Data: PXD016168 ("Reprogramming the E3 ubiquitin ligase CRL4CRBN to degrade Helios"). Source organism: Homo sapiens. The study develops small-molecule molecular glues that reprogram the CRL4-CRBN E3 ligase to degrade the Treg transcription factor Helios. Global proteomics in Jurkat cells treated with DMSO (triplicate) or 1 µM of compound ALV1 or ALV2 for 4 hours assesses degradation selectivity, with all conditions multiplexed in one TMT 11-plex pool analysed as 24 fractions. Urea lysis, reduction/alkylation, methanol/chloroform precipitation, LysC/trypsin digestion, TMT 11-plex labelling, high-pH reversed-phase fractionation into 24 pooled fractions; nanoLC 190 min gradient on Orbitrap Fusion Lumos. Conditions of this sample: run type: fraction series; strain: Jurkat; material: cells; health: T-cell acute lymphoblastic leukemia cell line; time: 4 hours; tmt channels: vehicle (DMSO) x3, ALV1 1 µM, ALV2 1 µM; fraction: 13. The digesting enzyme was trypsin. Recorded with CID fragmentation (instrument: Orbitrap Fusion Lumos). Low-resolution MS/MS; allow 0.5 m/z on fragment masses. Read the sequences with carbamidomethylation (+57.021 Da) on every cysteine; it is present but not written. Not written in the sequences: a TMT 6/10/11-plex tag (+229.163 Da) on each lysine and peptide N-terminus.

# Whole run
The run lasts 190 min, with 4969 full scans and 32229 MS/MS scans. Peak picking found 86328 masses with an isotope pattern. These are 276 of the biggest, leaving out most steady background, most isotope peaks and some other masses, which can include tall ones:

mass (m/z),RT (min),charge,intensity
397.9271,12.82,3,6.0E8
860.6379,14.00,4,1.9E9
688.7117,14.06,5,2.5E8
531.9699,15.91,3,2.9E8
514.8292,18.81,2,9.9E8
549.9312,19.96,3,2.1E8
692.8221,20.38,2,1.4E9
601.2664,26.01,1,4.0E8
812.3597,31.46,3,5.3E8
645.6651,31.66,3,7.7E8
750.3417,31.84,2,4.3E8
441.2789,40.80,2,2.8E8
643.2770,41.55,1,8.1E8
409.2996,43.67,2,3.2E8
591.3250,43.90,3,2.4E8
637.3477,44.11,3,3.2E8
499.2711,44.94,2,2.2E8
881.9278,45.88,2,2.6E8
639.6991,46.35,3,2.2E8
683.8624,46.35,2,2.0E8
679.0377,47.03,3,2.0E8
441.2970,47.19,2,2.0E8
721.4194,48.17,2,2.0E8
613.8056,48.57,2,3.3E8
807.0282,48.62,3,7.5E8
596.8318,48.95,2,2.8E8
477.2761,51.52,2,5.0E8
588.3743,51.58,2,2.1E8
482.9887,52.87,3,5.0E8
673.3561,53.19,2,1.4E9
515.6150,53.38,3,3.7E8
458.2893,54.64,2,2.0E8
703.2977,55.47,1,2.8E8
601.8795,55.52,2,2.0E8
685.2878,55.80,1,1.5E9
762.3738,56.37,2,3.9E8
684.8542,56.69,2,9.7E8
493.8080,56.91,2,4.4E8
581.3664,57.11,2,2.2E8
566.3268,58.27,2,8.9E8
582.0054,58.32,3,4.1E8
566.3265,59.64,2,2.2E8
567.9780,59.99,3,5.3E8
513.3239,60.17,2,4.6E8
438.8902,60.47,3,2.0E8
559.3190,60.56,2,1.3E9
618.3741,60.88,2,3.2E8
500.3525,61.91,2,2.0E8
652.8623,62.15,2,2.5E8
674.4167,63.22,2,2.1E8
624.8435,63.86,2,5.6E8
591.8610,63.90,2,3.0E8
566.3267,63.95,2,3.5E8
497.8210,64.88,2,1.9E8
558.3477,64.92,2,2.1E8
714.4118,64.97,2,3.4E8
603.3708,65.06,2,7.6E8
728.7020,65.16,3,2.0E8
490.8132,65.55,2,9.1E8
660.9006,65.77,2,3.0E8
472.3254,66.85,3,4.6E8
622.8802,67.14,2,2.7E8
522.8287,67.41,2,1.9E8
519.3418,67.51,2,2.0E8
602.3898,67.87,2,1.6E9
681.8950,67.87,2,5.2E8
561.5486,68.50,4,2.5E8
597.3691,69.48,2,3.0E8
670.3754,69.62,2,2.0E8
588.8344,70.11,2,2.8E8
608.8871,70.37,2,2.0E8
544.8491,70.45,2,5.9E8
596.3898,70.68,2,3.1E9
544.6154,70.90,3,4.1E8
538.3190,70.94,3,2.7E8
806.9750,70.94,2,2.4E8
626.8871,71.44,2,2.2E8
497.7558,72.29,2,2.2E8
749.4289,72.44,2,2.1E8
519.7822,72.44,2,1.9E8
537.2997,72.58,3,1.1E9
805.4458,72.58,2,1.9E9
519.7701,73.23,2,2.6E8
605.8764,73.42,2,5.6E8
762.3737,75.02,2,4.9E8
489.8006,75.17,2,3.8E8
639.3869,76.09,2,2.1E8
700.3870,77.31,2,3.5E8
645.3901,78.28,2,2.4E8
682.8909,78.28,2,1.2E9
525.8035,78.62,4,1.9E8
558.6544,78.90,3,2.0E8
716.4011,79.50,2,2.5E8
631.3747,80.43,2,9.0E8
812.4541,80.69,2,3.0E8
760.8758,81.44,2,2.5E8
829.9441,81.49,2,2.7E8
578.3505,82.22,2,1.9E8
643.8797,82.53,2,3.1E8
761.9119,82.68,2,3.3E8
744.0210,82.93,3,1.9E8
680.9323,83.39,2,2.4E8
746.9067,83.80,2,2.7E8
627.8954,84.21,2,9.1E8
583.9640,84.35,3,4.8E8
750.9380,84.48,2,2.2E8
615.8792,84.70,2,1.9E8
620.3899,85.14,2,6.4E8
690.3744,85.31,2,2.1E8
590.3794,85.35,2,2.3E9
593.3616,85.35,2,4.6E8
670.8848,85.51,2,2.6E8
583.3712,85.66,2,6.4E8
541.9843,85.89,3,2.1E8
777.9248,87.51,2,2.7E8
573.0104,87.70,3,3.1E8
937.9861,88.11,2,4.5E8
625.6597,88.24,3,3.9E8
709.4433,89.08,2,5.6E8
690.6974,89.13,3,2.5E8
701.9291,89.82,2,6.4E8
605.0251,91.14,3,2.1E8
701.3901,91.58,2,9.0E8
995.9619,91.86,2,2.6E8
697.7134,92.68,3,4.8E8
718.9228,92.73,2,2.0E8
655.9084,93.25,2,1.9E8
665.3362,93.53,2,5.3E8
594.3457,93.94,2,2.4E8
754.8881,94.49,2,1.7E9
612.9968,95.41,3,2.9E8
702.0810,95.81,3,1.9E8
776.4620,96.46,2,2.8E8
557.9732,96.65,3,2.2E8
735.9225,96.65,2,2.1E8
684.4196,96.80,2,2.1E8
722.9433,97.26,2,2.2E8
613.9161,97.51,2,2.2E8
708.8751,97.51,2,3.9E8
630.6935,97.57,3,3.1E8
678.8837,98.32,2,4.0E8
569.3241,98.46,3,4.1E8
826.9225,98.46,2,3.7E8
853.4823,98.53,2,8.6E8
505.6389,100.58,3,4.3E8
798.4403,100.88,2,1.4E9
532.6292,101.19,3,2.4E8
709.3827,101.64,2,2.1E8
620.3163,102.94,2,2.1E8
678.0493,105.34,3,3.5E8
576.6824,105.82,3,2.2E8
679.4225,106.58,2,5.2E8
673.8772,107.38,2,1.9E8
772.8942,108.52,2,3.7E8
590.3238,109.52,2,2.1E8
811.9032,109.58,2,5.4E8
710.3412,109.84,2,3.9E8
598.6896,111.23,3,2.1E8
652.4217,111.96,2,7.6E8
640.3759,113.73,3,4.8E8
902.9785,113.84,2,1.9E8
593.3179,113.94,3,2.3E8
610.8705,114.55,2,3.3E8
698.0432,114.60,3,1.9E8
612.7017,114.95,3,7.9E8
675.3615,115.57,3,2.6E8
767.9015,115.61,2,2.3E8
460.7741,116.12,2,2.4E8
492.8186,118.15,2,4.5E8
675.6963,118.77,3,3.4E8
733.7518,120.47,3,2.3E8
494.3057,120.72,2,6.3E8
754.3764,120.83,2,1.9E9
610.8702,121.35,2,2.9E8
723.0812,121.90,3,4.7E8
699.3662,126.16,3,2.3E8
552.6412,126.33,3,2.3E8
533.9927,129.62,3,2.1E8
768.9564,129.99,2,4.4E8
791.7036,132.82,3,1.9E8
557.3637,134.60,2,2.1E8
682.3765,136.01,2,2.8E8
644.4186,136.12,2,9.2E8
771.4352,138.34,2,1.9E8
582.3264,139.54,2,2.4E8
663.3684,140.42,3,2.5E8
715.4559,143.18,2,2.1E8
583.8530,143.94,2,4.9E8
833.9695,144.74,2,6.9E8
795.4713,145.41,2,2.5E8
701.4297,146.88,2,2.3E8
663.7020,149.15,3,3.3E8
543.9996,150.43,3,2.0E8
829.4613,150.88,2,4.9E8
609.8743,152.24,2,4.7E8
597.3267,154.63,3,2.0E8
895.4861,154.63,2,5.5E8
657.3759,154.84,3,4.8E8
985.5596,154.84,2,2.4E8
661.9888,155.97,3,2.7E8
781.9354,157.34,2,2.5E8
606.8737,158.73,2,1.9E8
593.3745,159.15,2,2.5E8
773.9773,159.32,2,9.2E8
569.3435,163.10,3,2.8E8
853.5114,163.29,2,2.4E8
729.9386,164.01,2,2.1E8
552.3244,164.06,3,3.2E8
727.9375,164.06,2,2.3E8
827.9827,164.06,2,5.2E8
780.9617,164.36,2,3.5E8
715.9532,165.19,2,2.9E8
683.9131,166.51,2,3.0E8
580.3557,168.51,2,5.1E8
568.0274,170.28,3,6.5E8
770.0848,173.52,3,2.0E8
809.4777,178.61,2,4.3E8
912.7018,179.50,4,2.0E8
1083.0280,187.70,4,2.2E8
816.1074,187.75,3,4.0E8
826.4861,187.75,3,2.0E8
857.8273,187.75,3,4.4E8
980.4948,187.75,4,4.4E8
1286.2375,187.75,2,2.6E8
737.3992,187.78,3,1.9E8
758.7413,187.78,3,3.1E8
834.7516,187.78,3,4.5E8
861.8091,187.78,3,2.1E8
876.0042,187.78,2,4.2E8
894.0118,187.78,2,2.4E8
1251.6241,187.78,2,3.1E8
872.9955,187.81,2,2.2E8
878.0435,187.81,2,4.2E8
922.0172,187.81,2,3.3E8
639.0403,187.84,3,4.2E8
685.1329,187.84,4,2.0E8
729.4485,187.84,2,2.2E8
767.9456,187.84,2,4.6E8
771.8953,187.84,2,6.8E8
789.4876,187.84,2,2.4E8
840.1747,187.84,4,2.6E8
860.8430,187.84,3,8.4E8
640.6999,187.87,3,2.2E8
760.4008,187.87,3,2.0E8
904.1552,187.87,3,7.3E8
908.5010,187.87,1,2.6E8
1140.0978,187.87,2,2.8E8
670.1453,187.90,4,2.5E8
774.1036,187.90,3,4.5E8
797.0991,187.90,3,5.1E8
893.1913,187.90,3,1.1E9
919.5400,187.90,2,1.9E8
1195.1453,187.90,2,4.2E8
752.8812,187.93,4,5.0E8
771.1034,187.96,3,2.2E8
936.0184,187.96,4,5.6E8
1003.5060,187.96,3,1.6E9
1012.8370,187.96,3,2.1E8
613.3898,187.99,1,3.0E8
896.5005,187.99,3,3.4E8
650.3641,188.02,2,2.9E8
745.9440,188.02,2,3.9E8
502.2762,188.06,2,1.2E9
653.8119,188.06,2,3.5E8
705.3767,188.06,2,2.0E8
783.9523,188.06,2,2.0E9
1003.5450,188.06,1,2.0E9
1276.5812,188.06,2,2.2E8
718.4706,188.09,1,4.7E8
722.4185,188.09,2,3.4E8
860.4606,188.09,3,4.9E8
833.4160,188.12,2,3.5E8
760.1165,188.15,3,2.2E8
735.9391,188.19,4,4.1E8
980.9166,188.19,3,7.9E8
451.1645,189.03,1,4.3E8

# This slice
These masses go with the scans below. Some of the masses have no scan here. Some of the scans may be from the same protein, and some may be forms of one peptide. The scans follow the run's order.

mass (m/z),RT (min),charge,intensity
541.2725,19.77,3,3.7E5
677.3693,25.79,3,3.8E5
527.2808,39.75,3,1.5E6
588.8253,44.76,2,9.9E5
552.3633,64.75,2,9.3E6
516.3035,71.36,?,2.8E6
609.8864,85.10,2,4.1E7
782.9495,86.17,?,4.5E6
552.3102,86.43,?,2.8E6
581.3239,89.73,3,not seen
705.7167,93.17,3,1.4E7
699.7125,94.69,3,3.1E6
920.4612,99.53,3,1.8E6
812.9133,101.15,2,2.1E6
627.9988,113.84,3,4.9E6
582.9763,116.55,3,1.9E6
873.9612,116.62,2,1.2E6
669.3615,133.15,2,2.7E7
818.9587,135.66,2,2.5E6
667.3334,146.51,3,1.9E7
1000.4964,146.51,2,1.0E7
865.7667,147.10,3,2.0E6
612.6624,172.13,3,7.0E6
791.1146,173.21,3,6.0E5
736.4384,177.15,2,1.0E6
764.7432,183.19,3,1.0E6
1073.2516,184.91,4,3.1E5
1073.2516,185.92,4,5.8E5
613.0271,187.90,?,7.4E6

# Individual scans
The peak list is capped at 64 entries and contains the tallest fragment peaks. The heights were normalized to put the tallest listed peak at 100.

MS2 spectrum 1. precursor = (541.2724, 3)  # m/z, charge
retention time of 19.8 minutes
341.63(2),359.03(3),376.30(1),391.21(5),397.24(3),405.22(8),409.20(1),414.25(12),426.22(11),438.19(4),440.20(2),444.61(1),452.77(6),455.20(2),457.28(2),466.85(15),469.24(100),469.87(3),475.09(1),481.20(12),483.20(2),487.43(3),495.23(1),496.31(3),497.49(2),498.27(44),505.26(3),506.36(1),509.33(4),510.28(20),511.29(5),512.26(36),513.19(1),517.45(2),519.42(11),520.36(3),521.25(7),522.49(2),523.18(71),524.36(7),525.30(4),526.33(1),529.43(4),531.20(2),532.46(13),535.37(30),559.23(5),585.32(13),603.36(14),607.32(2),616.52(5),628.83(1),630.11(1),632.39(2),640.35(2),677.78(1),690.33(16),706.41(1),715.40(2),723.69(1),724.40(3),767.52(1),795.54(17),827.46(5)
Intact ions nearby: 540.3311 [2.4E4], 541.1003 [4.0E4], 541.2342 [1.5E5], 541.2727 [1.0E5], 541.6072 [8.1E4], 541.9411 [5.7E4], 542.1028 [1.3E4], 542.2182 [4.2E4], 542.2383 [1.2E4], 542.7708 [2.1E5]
Fragment assignments:
391.21	y3
414.25	y7++
466.85	b6++
510.28	b7++ or y9-H2O++
519.42	y9++
535.37	prec-H2O+++
585.32	b3
603.36	y5
616.52	b9++
690.33	y6
724.40	b11++
795.54	b5
827.46	y7
Best candidate: EPEPLHSPDSER
Estimated confidence: confident, 99%
Alternative assignments: none close
From: Ral GTPase-activating protein subunit alpha-1 (RALGAPA1, Q6GYQ0)

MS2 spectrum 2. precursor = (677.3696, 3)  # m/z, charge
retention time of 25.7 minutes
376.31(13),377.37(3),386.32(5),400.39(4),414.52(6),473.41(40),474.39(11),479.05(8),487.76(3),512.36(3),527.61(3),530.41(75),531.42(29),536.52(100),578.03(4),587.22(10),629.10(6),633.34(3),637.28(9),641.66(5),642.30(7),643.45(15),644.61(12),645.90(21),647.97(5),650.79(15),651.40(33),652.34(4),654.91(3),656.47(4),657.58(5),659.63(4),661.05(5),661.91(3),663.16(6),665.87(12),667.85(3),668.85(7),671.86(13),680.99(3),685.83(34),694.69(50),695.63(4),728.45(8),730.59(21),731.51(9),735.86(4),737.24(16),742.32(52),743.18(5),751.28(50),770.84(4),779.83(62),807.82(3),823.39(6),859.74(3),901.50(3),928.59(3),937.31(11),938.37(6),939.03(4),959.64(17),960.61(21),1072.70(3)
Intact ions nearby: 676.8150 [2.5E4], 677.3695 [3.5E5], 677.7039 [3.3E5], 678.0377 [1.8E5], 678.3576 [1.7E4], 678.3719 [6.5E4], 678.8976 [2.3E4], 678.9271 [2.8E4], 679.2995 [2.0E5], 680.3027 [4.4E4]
Fragment assignments:
376.31	y1
377.37	y1 M+1
386.32	b1
473.41	y2
474.39	y2 M+1
479.05	b6++
512.36	y3-H2O
530.41	y3
531.42	y3 M+1
536.52	b7++
587.22	b8++
643.45	y4
650.79	b9++
694.69	b10++
730.59	y5
731.51	y5 M+1
751.28	b11++
779.83	b12++
928.59	a6
959.64	y7
Best candidate: RPSQEEDTQSIGPK
Estimated confidence: confident, 99%
Alternative assignments: none close
From: Cryptochrome-1 (CRY1, Q16526)

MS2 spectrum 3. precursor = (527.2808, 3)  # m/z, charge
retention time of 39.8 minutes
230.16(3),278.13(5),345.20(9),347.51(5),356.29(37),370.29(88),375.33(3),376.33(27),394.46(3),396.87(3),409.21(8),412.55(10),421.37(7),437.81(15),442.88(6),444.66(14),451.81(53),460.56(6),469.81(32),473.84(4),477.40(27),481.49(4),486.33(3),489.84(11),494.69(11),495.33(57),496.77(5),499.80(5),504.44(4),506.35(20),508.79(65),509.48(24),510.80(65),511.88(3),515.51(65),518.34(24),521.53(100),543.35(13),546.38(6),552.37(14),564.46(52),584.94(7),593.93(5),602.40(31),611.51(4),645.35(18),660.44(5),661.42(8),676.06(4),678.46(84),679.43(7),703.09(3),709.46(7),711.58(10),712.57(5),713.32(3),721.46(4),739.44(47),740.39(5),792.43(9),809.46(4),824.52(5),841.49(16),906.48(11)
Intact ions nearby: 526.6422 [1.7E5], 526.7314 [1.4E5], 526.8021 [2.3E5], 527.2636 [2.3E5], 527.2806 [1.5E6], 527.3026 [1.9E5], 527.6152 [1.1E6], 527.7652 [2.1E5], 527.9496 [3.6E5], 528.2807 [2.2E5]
Fragment assignments:
370.29	b4++
376.33	y1
451.81	b5++
477.40	y2
489.84	y6++
508.79	b6++
521.53	prec-H2O+++
543.35	b7-H2O++
546.38	y3-H2O
552.37	b7++
564.46	y3
602.40	b3
660.44	y4-H2O
661.42	y4-NH3
678.46	y4
679.43	y4 M+1
721.46	b4-H2O
739.44	b4
740.39	b4 M+1
824.52	y5-NH3
841.49	y5
Best candidate: AWDHYNSTK
Estimated confidence: confident, 99%
Alternative assignments: none close
From: Serine/threonine-protein kinase haspin (HASPIN, Q8TF76)

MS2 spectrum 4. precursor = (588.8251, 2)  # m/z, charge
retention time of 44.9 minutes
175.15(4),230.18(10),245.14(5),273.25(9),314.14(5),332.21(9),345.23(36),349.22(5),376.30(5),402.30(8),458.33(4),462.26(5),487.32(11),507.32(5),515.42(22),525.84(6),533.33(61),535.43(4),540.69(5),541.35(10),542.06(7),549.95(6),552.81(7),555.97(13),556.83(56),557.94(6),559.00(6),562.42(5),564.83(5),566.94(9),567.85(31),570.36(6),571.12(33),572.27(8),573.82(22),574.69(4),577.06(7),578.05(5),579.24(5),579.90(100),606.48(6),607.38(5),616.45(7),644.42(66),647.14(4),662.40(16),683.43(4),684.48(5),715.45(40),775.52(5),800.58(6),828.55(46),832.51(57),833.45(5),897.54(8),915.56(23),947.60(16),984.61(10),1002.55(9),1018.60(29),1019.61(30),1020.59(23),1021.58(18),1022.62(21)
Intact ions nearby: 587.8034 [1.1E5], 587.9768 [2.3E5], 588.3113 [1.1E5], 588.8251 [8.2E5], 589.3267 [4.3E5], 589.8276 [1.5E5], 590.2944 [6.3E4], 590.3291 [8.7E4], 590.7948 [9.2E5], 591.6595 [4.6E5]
Fragment assignments:
175.15	y1
245.14	y2-NH3
345.23	b1
349.22	y3
402.30	b2
462.26	y4
487.32	a3
515.42	b3
533.33	y5
579.90	prec-H2O++
616.45	a4
644.42	b4
662.40	y6
715.45	b5
775.52	y7
800.58	a6
828.55	b6
832.51	y8
833.45	y8 M+1
897.54	b7-H2O
915.56	b7
984.61	b8-H2O
1002.55	b8
Best candidate: DGIEALSSR
Estimated confidence: confident, 99%
Alternative assignments: none close
From: Ubiquitin carboxyl-terminal hydrolase 24 (USP24, Q9UPU5)

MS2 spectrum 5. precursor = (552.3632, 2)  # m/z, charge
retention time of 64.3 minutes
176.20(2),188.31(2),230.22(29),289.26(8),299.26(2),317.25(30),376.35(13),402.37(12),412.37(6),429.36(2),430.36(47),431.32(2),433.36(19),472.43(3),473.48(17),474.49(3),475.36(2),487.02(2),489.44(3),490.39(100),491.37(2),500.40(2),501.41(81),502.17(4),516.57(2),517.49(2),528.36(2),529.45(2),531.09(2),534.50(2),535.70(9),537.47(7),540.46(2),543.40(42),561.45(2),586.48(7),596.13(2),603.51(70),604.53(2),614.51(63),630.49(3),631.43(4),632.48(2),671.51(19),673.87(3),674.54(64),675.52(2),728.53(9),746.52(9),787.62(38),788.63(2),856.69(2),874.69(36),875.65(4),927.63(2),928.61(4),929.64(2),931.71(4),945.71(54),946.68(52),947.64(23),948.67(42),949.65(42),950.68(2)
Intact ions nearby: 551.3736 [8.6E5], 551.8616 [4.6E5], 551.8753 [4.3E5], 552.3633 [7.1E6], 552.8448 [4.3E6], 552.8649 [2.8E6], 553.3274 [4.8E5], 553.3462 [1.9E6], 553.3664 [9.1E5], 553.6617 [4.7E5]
Fragment assignments:
289.26	a1
317.25	b1
376.35	y1
402.37	a2
412.37	b2-H2O
430.36	b2
431.32	b2 M+1
433.36	y2
472.43	y3-H2O
473.48	a3
490.39	y3
491.37	y3 M+1
501.41	b3
543.40	prec-H2O++
603.51	y4
604.53	y4 M+1
614.51	b4
671.51	b5
674.54	y5
675.52	y5 M+1
728.53	b6
787.62	y6
788.63	y6 M+1
Best candidate: SLALGGK
Estimated confidence: confident, 99%
Alternative assignments: none close
From: Pyrroline-5-carboxylate reductase 2 (PYCR2, Q96C36)

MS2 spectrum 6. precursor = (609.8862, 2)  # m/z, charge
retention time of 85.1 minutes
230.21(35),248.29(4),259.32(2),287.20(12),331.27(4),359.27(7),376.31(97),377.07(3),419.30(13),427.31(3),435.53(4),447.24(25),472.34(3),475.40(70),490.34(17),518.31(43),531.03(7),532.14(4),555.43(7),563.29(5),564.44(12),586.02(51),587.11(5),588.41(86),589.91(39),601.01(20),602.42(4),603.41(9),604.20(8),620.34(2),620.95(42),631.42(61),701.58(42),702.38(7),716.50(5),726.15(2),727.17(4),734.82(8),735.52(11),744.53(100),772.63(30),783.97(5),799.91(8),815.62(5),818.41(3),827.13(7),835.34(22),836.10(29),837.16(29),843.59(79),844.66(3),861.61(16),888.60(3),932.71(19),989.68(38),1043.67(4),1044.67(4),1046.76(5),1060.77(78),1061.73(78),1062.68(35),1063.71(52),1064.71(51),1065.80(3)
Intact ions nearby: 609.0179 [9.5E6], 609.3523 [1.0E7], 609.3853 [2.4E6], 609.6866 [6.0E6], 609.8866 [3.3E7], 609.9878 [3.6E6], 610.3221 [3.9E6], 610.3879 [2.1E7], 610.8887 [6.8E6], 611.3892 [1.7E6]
Fragment assignments:
259.32	a1
287.20	b1
359.27	y1-NH3
376.31	y1
419.30	a2
447.24	b2
475.40	y2
490.34	a3
518.31	b3
588.41	y3
601.01	prec-H2O++
603.41	a4
631.42	b4
701.58	y4
716.50	a5
744.53	b5
772.63	y5
815.62	a6
843.59	b6
844.66	b6 M+1
932.71	y6
Best candidate: GCALLVK
Estimated confidence: confident, 99%
Alternative assignments: none close
From: Mitogen-activated protein kinase kinase kinase kinase 1 (MAP4K1, Q92918)

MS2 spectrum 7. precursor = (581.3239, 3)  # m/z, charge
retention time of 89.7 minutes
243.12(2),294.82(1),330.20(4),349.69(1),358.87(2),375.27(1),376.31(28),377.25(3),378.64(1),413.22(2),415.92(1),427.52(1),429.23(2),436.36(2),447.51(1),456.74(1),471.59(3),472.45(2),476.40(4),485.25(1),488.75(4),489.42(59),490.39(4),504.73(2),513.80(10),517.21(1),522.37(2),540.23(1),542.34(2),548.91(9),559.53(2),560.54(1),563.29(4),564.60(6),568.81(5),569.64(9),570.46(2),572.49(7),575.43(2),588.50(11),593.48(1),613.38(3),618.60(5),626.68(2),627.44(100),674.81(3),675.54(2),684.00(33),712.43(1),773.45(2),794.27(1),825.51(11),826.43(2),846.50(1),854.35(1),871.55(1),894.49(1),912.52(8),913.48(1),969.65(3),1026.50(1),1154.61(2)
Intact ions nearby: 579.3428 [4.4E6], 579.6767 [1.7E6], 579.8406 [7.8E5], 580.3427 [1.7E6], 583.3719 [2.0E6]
Fragment assignments:
376.31	y1
377.25	y1 M+1
476.40	b7-H2O++
489.42	y2
490.39	y2 M+1
513.80	b8++
522.37	b2-H2O
564.60	y9-H2O++
568.81	b9-H2O++
588.50	y3
618.60	b10-H2O++
627.44	b10++
684.00	b11++
825.51	b5
826.43	b5 M+1
912.52	b6
913.48	b6 M+1
969.65	b7
1154.61	b9
Best candidate: YM(ox)GDLSGGQVLK
Estimated confidence: confident, 99%
Alternative assignments: none close
From: Heme oxygenase 2 (HMOX2, P30519)

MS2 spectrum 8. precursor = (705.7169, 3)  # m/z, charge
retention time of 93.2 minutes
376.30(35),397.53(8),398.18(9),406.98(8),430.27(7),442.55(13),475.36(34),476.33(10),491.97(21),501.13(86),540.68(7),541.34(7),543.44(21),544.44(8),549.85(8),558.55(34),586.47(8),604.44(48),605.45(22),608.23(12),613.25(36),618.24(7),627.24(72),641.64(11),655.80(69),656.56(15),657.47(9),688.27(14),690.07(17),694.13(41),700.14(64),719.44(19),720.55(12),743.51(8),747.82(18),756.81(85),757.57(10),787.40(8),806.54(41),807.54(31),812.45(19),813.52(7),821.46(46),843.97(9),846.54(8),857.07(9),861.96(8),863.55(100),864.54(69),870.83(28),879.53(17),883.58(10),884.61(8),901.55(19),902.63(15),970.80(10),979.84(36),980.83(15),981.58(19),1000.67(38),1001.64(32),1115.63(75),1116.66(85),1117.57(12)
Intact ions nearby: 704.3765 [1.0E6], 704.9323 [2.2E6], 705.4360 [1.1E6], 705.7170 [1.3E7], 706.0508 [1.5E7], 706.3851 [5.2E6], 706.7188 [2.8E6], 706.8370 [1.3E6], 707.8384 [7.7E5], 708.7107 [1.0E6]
Fragment assignments:
376.30	y1
430.27	b2
475.36	y2
476.33	y2 M+1
501.13	b8++
543.44	b3
544.44	b3 M+1
558.55	y8++ or b9++
586.47	y3-H2O or y15+++
604.44	y3
605.45	y3 M+1
608.23	y9++
627.24	b10++
655.80	b11++
690.07	b12-H2O++
700.14	prec-H2O+++
719.44	y4
743.51	b5
756.81	b13++
787.40	y13++
806.54	y5
846.54	y6-NH3
863.55	y6
864.54	y6 M+1
883.58	b7-H2O
884.61	b7-H2O M+1
901.55	b7
1000.67	y7 or b8
1115.63	y8
Best candidate: EALLSSAVDHGSDEVK
Estimated confidence: confident, 99%
Alternative assignments: none close
From: T-complex protein 1 subunit beta (CCT2, P78371)

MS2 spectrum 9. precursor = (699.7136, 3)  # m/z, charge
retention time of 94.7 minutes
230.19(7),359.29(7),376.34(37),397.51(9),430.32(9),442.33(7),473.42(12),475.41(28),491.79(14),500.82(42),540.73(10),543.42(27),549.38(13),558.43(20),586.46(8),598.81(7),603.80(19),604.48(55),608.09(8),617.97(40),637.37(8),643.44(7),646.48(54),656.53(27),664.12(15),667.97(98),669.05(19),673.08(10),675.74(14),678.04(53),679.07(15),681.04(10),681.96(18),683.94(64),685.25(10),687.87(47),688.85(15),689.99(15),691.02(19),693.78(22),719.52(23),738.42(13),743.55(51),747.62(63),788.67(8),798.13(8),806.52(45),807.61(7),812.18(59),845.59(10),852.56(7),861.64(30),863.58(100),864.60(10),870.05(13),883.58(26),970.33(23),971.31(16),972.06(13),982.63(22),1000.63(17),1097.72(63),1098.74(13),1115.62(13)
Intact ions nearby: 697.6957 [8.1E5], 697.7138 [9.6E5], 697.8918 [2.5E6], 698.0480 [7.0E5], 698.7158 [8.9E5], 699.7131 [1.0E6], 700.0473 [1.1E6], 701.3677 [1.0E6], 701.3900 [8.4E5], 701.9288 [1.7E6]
Relative to scan 8, the neutral mass is about 18.01 Da lighter. Recurring here: scan 8's y1, y2, y3, y4, y5, y6, y8 and y9++. Moved by the same mass, divided by the ion's charge: scan 8's b7 to 883.58, b8++ to 491.79, b10++ to 617.97, b11++ to 646.48, b13++ to 747.62.
Fragment assignments:
376.34	y1
430.32	b2
442.33	b7++
475.41	y2
491.79	b8++
500.82	y7++
543.42	b3
549.38	b9++ or y8-H2O++
558.43	y8++
586.46	y3-H2O
598.81	y9-H2O++
604.48	y3
608.09	y9++
617.97	b10++
637.37	b11-H2O++
643.44	y10++
646.48	b11++
656.53	b4
678.04	y11++
681.04	b12-H2O++
693.78	prec-H2O+++
719.52	y4
738.42	b13-H2O++
743.55	b5
747.62	b13++
806.52	y5
807.61	y5 M+1
812.18	b14++
845.59	y6-H2O
852.56	b15-H2O++
861.64	b15++
863.58	y6
864.60	y6 M+1
870.05	y15++
883.58	b7
982.63	b8
1000.63	y7
1097.72	b9
1098.74	b9 M+1
1115.62	y8
Best candidate: EALLSS(-h2o)AVDHGSDEVK
Estimated confidence: likely, 80%
Alternative assignments: anything else, unlikely, 20%
From: T-complex protein 1 subunit beta (CCT2, P78371), if the peptide is right

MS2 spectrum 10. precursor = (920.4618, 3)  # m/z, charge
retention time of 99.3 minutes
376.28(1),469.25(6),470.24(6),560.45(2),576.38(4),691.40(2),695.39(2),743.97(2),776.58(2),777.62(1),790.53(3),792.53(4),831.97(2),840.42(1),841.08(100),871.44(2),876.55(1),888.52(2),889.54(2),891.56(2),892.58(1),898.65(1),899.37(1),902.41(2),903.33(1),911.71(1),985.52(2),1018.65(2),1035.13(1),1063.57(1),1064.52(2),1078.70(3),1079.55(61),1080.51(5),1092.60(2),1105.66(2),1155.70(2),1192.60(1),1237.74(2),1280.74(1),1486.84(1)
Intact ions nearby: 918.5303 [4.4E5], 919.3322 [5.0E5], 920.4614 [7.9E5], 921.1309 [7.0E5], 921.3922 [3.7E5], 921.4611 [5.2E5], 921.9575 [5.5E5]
Fragment assignments:
576.38	y3
695.39	y10++
790.53	y5
792.53	y12++
831.97	y13-H2O++
841.08	y13++
889.54	y6
1079.55	b11
1080.51	b11 M+1
1092.60	b21++
1105.66	y20-H2O++
Best candidate: GGSTGGGGGFDPPPAYHEVVDAEK
Estimated confidence: confident, 99%
Alternative assignments: none close
From: Ubiquitin carboxyl-terminal hydrolase 24 (USP24, Q9UPU5)

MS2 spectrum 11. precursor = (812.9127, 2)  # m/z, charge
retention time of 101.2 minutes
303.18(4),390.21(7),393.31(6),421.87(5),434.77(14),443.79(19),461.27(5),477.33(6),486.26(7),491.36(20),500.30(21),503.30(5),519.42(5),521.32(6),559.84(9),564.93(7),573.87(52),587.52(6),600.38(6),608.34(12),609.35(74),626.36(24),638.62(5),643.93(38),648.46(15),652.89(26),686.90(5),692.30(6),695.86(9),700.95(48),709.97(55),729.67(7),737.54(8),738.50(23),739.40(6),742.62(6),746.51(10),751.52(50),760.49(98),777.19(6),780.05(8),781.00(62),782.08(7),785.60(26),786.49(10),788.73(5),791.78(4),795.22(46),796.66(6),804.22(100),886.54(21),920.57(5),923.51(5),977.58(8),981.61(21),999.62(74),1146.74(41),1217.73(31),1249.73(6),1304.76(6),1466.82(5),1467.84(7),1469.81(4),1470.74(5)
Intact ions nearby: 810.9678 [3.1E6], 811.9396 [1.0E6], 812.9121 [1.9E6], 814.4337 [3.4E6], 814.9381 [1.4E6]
Fragment assignments:
303.18	y3-H2O
390.21	y4-H2O
434.77	b6-H2O++
443.79	b6++
461.27	y5-H2O
491.36	a3
500.30	b7++
519.42	b3
573.87	b8++
608.34	y6-H2O
609.35	y6-NH3 or b9++
626.36	y6
648.46	b4
652.89	b10++
709.97	b11++
760.49	b12++
785.60	b5
786.49	b5 M+1
804.22	prec-H2O++
886.54	b6
977.58	y9
981.61	b7-H2O
999.62	b7
1146.74	b8
1217.73	b9
1304.76	b10
Best candidate: FAAEHTIFASNTS
Estimated confidence: confident, 99%
Alternative assignments: none close
From: Hydroxyacyl-coenzyme A dehydrogenase, mitochondrial (HADH, Q16836)

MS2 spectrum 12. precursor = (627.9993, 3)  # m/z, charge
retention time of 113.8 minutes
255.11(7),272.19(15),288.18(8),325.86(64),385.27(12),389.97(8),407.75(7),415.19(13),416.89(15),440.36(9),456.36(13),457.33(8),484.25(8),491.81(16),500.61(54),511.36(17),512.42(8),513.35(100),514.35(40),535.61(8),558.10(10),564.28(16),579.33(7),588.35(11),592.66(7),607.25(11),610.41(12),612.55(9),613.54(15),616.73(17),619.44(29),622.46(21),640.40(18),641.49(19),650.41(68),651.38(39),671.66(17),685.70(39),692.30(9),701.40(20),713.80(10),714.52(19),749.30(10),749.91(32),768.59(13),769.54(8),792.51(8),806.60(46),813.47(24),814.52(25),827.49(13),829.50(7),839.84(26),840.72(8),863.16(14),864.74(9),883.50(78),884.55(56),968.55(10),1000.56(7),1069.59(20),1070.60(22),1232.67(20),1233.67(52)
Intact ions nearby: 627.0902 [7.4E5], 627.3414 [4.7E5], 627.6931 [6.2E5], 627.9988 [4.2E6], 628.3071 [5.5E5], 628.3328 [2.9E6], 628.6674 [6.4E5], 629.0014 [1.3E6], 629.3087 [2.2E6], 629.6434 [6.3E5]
Fragment assignments:
255.11	y2-NH3
272.19	y2
325.86	y6++
385.27	y3
415.19	y10+++
440.36	b2
456.36	y4
500.61	y8++
511.36	b3
513.35	y5
514.35	y5 M+1
535.61	b7++
558.10	y9++
616.73	b8++
640.40	b4
650.41	y6
685.70	b9++
713.80	b10++
749.30	b11++
768.59	b5
769.54	b5 M+1
813.47	y7
883.50	b6
884.55	b6 M+1
1069.59	b7
1232.67	b8
Best candidate: PLAEQDWYHGAIPR
Estimated confidence: confident, 99%
Alternative assignments: none close
From: Tyrosine-protein kinase Fer (FER, P16591)

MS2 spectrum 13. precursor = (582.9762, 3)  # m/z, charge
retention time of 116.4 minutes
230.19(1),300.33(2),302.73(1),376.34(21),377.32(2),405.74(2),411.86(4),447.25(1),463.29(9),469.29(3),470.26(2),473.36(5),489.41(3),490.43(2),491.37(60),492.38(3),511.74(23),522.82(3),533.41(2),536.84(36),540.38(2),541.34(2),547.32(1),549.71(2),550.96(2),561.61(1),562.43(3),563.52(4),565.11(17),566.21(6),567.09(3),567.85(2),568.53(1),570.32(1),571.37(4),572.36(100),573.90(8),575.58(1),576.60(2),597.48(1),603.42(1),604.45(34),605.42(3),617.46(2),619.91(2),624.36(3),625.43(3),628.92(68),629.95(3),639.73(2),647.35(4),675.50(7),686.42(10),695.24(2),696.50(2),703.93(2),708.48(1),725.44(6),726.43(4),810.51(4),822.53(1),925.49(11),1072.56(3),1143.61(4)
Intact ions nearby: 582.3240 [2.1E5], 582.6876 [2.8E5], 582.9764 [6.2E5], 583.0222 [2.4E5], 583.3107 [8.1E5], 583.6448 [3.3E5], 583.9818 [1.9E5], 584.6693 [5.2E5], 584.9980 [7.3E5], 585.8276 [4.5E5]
Fragment assignments:
376.34	y1
405.74	b5++
411.86	y5++
463.29	b6++
469.29	y6++
473.36	y2-H2O
491.37	y2
492.38	y2 M+1
536.84	b7++
563.52	b8-H2O++
572.36	b8++
604.45	y3
605.42	y3 M+1
619.91	b9-H2O++
628.92	b9++
647.35	b4
675.50	y4
810.51	b5
822.53	y5
925.49	b6
1072.56	b7
1143.61	b8
Best candidate: M(ox)AQAYDFALDK
Estimated confidence: confident, 99%
Alternative assignments: none close
From: Cleavage stimulation factor subunit 3 (CSTF3, Q12996)

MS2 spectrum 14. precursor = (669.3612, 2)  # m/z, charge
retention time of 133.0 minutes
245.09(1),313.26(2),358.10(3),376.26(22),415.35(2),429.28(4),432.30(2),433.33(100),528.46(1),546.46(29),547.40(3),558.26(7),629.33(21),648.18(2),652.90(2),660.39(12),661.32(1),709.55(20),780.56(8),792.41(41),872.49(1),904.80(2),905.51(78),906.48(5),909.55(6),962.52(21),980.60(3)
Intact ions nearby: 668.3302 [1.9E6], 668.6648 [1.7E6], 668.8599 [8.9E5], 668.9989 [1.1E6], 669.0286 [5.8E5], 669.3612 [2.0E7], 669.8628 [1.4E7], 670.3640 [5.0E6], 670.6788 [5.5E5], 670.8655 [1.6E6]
Fragment assignments:
358.10	b2
415.35	b3
558.26	y5
629.33	y6
660.39	prec-H2O++
709.55	b5
780.56	b6
962.52	b8-NH3 or y9-H2O
980.60	y9
Best candidate: GAGT(ph)LAAQALR
Estimated confidence: possible, 50%
Alternative assignments: anything else, possible, 50%
From: Cytochrome c oxidase subunit 5B, mitochondrial (COX5B, P10606), if the peptide is right

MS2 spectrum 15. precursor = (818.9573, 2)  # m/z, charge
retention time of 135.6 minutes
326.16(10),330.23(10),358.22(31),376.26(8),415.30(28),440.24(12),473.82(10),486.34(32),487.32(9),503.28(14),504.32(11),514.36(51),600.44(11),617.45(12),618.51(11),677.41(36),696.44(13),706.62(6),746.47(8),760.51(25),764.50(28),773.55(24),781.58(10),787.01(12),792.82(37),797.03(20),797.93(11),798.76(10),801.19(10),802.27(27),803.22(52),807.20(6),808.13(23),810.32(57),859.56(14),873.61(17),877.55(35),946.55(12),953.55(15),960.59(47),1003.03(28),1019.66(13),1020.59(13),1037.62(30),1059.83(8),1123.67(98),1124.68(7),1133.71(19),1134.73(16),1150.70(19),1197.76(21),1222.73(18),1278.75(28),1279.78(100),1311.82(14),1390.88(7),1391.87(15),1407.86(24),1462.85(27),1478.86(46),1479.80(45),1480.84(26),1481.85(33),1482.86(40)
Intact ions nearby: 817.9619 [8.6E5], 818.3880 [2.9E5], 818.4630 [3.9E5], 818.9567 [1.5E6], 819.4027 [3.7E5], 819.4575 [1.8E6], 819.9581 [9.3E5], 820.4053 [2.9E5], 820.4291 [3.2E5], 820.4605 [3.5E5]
Fragment assignments:
330.23	a1
358.22	b1
415.30	b2
486.34	a3
487.32	y4
514.36	b3
600.44	y5
677.41	b4
746.47	b5-H2O
760.51	y6
764.50	b5
810.32	prec-H2O++
859.56	b6-H2O
873.61	y7
877.55	b6
960.59	y8
1019.66	b7-H2O
1037.62	b7
1123.67	y9
1124.68	y9 M+1
1133.71	b8-NH3
1134.73	b8-NH3 M+1
1150.70	b8
1222.73	y10
1278.75	b9
1279.78	y11
1391.87	b10
1462.85	b11
Best candidate: QGVYSICLQLAR
Estimated confidence: confident, 99%
Alternative assignments: none close
From: Ubiquitin carboxyl-terminal hydrolase 24 (USP24, Q9UPU5)

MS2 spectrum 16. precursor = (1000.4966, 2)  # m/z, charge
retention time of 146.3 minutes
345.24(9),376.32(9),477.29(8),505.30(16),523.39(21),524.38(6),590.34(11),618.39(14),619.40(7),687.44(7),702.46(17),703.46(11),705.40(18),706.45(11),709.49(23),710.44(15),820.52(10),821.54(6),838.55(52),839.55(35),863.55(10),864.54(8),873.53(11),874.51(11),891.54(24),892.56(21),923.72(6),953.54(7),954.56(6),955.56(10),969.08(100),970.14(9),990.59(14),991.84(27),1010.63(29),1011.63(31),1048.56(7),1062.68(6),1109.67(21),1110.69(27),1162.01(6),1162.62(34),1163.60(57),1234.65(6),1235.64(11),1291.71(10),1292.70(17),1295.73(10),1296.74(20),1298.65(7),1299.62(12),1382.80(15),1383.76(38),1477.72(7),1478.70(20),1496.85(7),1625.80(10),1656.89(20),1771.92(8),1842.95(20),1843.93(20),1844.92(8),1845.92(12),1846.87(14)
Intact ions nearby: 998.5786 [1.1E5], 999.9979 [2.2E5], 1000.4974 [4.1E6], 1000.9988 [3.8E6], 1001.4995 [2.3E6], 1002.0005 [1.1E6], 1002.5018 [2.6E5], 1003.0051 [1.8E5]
Fragment assignments:
345.24	b1
376.32	y1
477.29	a2
505.30	b2
523.39	y2
524.38	y2 M+1
590.34	a3
618.39	b3
619.40	b3 M+1
687.44	b4-H2O
705.40	b4
706.45	b4 M+1
709.49	y4
820.52	y5-H2O
838.55	y5
839.55	y5 M+1
863.55	a5
873.53	b5-H2O
891.54	b5
953.54	y6
990.59	b6
991.84	prec-H2O++
1010.63	y7
1109.67	y8
1162.62	b8
1291.71	b9
1295.73	y9
1382.80	y10
1477.72	b11
Best candidate: DCISWVGDEGEFK
Estimated confidence: confident, 99%
Alternative assignments: none close
From: GA-binding protein alpha chain (GABPA, Q06546)

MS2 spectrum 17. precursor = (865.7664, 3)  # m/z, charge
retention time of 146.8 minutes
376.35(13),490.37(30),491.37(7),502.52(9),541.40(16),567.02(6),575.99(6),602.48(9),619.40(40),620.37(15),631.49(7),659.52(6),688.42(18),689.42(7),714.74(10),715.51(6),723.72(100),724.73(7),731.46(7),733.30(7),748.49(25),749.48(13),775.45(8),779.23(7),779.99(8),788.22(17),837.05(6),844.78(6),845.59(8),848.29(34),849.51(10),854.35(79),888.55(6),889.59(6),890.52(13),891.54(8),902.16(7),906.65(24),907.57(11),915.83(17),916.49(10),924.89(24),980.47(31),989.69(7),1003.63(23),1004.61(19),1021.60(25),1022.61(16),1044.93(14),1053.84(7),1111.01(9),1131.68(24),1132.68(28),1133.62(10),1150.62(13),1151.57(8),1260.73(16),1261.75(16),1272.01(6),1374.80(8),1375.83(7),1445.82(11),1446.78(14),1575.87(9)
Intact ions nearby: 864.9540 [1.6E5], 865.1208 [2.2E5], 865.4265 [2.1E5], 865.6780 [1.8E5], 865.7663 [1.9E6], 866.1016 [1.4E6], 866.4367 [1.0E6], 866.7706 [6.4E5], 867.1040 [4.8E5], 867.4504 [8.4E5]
Fragment assignments:
376.35	y1
490.37	y2
491.37	y2 M+1
502.52	b7++ or y7-H2O++
541.40	b3
575.99	y8++
602.48	y9-H2O++ or y3-NH3
619.40	y3
620.37	y3 M+1
659.52	y10-H2O++
723.72	b11++
731.46	y4-NH3
748.49	y4
749.48	y4 M+1
775.45	b5
845.59	b13++
849.51	y5
888.55	y6-H2O
889.59	y6-NH3
890.52	b6
891.54	b6 M+1
902.16	y14-H2O++
906.65	y6
907.57	y6 M+1
924.89	b15++
1003.63	b7
1021.60	y7
1022.61	y7 M+1
1053.84	b17++
1111.01	b18++
1131.68	b8
1132.68	y8-H2O
1150.62	y8
1151.57	y8 M+1
1260.73	b9
1374.80	b10
1375.83	b10 M+1
1445.82	b11
Best candidate: PTIFSDLQENAEDGTEENK
Estimated confidence: confident, 99%
Alternative assignments: none close
From: SHC SH2 domain-binding protein 1 (SHCBP1, Q8NEM2)

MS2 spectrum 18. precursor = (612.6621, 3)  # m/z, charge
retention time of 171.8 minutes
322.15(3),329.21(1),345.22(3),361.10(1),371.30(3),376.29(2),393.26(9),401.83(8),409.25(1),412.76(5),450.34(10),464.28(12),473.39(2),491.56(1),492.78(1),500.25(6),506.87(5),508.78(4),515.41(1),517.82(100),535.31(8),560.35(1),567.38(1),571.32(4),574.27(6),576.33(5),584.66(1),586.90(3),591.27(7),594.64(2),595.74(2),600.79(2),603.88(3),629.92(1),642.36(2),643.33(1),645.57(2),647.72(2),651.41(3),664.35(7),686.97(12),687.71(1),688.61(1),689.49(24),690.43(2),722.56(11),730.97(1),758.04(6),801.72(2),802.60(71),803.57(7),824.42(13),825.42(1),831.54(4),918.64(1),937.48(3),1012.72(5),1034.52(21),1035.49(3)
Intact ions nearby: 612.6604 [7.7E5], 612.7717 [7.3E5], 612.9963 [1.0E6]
Fragment assignments:
322.15	y2
393.26	y3
412.76	y7++
450.34	b6++
464.28	y4
506.87	b7++
517.82	y9++
535.31	y5
574.27	y10++
576.33	b3
586.90	b8++
642.36	b9-H2O++
651.41	b9++
664.35	y6
686.97	b10++
689.49	b4
690.43	b4 M+1
722.56	b11++
758.04	b12++
802.60	b5
803.57	b5 M+1
824.42	y7
825.42	y7 M+1
831.54	b13++
937.48	y8
1012.72	b7
1034.52	y9
1035.49	y9 M+1
Best candidate: QAFLLPICEAAAM(ox)R
Estimated confidence: confident, 99%
Alternative assignments: none close
From: Ral GTPase-activating protein subunit alpha-1 (RALGAPA1, Q6GYQ0)

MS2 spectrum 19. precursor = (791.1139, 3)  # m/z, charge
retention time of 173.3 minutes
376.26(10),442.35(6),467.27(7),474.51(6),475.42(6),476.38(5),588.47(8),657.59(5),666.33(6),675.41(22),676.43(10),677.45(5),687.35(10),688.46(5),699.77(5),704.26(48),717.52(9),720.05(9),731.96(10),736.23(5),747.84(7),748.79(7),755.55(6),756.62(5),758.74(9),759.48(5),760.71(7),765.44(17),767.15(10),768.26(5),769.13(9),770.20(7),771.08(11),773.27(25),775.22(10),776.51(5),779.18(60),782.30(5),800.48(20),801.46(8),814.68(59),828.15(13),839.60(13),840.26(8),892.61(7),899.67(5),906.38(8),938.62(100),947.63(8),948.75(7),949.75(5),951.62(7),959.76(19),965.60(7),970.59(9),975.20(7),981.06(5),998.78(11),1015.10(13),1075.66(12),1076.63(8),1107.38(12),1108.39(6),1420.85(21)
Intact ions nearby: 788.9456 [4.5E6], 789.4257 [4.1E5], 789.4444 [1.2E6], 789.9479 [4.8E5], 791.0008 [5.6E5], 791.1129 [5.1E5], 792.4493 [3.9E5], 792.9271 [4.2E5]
Fragment assignments:
376.26	y1
442.35	b2
475.42	y2
588.47	y3
657.59	b5
717.52	y4
779.18	b13++
814.68	y5
828.15	b14++
892.61	b15++
899.67	b7
951.62	y6
965.60	y16++
970.59	b8
998.78	b17++
1015.10	y17++
1420.85	b12
Best candidate: LVTGGEIASTFDHPELVK
Estimated confidence: confident, 99%
Alternative assignments: none close
From: T-complex protein 1 subunit beta (CCT2, P78371)

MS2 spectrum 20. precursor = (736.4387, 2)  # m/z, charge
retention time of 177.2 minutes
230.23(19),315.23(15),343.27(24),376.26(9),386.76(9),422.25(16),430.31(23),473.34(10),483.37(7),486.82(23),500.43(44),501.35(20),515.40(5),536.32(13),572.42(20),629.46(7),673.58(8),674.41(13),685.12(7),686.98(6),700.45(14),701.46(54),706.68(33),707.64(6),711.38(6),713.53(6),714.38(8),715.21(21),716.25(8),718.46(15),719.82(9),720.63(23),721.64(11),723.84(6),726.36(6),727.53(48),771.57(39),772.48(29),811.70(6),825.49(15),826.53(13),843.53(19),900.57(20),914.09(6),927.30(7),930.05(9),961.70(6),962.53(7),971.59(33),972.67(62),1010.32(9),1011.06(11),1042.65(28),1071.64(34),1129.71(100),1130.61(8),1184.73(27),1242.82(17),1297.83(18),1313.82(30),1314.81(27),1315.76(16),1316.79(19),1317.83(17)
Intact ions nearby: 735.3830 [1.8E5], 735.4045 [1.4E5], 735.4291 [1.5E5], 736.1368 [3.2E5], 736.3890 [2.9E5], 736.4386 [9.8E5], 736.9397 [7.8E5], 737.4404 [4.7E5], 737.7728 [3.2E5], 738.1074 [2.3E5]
Fragment assignments:
315.23	a1
343.27	b1
430.31	b2
473.34	a3
500.43	y4
501.35	b3
572.42	b4
629.46	y5
700.45	y6
701.46	b5
727.53	prec-H2O++
771.57	y7
825.49	b7-H2O
843.53	b7
900.57	y8
971.59	y9
972.67	b8
1042.65	y10
1071.64	b9
1129.71	y11
1130.61	y11 M+1
1184.73	b10
1297.83	b11
Best candidate: LSAAEAAEVILR
Estimated confidence: confident, 99%
Alternative assignments: none close
From: T-complex protein 1 subunit beta (CCT2, P78371)

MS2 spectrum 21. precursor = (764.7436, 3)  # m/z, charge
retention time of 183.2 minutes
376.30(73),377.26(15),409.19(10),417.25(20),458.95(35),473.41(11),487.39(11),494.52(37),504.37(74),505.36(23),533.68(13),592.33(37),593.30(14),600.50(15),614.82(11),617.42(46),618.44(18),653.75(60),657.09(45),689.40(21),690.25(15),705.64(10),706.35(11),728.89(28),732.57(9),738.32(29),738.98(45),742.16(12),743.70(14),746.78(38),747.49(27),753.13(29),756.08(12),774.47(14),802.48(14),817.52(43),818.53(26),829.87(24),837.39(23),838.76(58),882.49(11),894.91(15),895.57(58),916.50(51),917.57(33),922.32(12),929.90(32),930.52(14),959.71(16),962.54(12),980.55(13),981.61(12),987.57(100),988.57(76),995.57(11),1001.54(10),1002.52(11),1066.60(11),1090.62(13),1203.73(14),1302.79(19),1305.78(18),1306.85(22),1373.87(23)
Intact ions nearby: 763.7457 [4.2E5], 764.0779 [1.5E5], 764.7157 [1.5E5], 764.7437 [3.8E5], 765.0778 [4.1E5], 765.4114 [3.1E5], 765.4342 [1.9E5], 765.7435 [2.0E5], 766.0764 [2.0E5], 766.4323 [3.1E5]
Fragment assignments:
376.30	y1
377.26	y1 M+1
458.95	b6++
504.37	y2
505.36	y2 M+1
592.33	b3
593.30	b3 M+1
600.50	b9++ or y3-NH3
617.42	y3
618.44	y3 M+1
653.75	y9++
657.09	b10++
689.40	b4
738.32	b11++ or y11++
802.48	y12++
817.52	y5
818.53	y5 M+1
838.76	b13++
894.91	b14++
916.50	b6 or y14++
962.54	y6-H2O
980.55	y6
987.57	b7
988.57	b7 M+1
1066.60	b8-H2O
1305.78	y9
Best candidate: CAMPQVAPDLYAELQK
Estimated confidence: confident, 99%
Alternative assignments: none close
From: Damage-control phosphatase ARMT1 (ARMT1, Q9H993)

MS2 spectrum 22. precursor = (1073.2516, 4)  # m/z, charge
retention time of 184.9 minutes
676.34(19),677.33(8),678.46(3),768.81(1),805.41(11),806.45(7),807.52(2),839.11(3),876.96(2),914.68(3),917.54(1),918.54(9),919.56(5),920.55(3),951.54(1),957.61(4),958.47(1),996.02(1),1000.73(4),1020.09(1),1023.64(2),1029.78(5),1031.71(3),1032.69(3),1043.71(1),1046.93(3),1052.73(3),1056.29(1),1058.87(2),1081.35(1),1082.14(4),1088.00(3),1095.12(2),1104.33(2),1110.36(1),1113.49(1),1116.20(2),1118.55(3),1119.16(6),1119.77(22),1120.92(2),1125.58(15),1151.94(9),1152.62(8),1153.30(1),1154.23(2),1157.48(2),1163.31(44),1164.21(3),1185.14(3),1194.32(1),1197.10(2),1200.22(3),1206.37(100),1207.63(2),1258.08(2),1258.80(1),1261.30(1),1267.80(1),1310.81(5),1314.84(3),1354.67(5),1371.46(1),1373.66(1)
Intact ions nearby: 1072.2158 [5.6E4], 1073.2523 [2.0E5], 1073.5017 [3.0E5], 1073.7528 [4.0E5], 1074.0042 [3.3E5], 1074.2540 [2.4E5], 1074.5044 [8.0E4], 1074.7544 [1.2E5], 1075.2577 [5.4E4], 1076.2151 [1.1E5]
Fragment assignments:
676.34	y6
677.33	y6 M+1
805.41	y7
806.45	y7 M+1
918.54	y8
919.56	y8 M+1
1031.71	y9
1088.00	y20++
1118.55	y10
1125.58	b7
1151.94	b17++
1152.62	y21-H2O++
1200.22	b18++
Best candidate: TQQFFDEAELHHQQM(ox)ADPDLLEESSSLLEPSEMGR
Estimated confidence: probable, 90%
Alternative assignments: none close
From: Isoform 3 of V-type proton ATPase 116 kDa subunit a 1 (ATP6V0A1, Q93050-3)

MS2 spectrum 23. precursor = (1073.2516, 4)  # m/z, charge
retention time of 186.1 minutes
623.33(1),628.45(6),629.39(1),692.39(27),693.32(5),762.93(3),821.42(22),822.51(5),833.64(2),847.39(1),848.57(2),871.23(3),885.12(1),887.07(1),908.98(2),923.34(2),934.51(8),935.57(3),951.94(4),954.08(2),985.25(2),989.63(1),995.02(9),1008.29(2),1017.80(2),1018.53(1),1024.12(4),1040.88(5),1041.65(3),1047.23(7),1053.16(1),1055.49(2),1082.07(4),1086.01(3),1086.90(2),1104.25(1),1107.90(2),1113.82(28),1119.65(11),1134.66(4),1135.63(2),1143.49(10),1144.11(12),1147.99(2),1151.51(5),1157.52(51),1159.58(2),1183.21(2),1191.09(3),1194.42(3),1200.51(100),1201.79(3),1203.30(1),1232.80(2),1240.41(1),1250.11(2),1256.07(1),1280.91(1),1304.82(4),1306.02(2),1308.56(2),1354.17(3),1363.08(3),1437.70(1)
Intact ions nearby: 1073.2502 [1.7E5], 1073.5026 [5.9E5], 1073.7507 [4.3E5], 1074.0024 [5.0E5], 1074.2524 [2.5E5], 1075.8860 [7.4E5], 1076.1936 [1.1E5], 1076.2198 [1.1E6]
Fragment assignments:
692.39	y6
693.32	y6 M+1
821.42	y7
822.51	y7 M+1
934.51	y8
935.57	y8 M+1
1119.65	b27+++
1143.49	b17++
1157.52	b28+++
1200.51	b29+++
Best candidate: TQQFFDEAELHHQQMADPDLLEESSSLLEPSEM(ox)GR
Estimated confidence: confident, 99%
Alternative assignments: none close
From: Isoform 3 of V-type proton ATPase 116 kDa subunit a 1 (ATP6V0A1, Q93050-3)

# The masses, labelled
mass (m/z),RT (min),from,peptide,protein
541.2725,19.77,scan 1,EPEPLHSPDSER,RALGAPA1
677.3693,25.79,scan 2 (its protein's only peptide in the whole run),RPSQEEDTQSIGPK,CRY1 (rests on one peptide)
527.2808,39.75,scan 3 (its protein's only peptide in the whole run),AWDHYNSTK,HASPIN (rests on one peptide)
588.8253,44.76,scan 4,DGIEALSSR,USP24
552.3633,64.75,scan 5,SLALGGK,PYCR2
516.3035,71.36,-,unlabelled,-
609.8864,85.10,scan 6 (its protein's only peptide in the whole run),GCALLVK,MAP4K1 (rests on one peptide)
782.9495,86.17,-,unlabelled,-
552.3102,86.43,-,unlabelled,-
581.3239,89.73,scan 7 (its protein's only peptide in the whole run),YM(ox)GDLSGGQVLK,HMOX2 (rests on one peptide)
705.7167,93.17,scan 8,EALLSSAVDHGSDEVK,CCT2
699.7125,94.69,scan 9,EALLSS(-h2o)AVDHGSDEVK (uncertain),"CCT2, if the peptide is right"
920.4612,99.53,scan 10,GGSTGGGGGFDPPPAYHEVVDAEK,USP24
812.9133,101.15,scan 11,FAAEHTIFASNTS,HADH
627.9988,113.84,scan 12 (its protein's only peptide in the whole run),PLAEQDWYHGAIPR,FER (rests on one peptide)
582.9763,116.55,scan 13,M(ox)AQAYDFALDK,CSTF3
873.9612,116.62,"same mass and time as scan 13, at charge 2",M(ox)AQAYDFALDK,CSTF3
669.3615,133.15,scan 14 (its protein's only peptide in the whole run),GAGT(ph)LAAQALR (only a guess),"COX5B, if the peptide is right (rests on one peptide)"
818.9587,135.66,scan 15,QGVYSICLQLAR,USP24
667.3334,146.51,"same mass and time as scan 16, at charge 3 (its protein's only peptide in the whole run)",DCISWVGDEGEFK,GABPA (rests on one peptide)
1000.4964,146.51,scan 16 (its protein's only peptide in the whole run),DCISWVGDEGEFK,GABPA (rests on one peptide)
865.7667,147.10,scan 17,PTIFSDLQENAEDGTEENK,SHCBP1
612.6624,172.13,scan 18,QAFLLPICEAAAM(ox)R,RALGAPA1
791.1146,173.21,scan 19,LVTGGEIASTFDHPELVK,CCT2
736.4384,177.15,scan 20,LSAAEAAEVILR,CCT2
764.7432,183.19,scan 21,CAMPQVAPDLYAELQK,ARMT1
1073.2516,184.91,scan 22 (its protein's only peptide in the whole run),TQQFFDEAELHHQQM(ox)ADPDLLEESSSLLEPSEMGR,ATP6V0A1 (rests on one peptide)
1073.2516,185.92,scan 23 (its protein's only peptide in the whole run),TQQFFDEAELHHQQMADPDLLEESSSLLEPSEM(ox)GR,ATP6V0A1 (rests on one peptide)
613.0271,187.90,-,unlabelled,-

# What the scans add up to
- Scans 1 and 18: 2 peptides of Ral GTPase-activating protein subunit alpha-1 (RALGAPA1, Q6GYQ0). These scans cover residues 417-430 and 1472-1483 of its 2036 residues.
- Scans 4, 10 and 15: 3 peptides of Ubiquitin carboxyl-terminal hydrolase 24 (USP24, Q9UPU5). These scans cover residues 86-109, 1233-1244 and 1263-1271 of its 2620 residues.
- Scans 8, 19 and 20: 3 peptides of T-complex protein 1 subunit beta (CCT2, P78371). These scans cover residues 139-154, 325-342 and 505-516 of its 535 residues. Scan 9 may belong here too.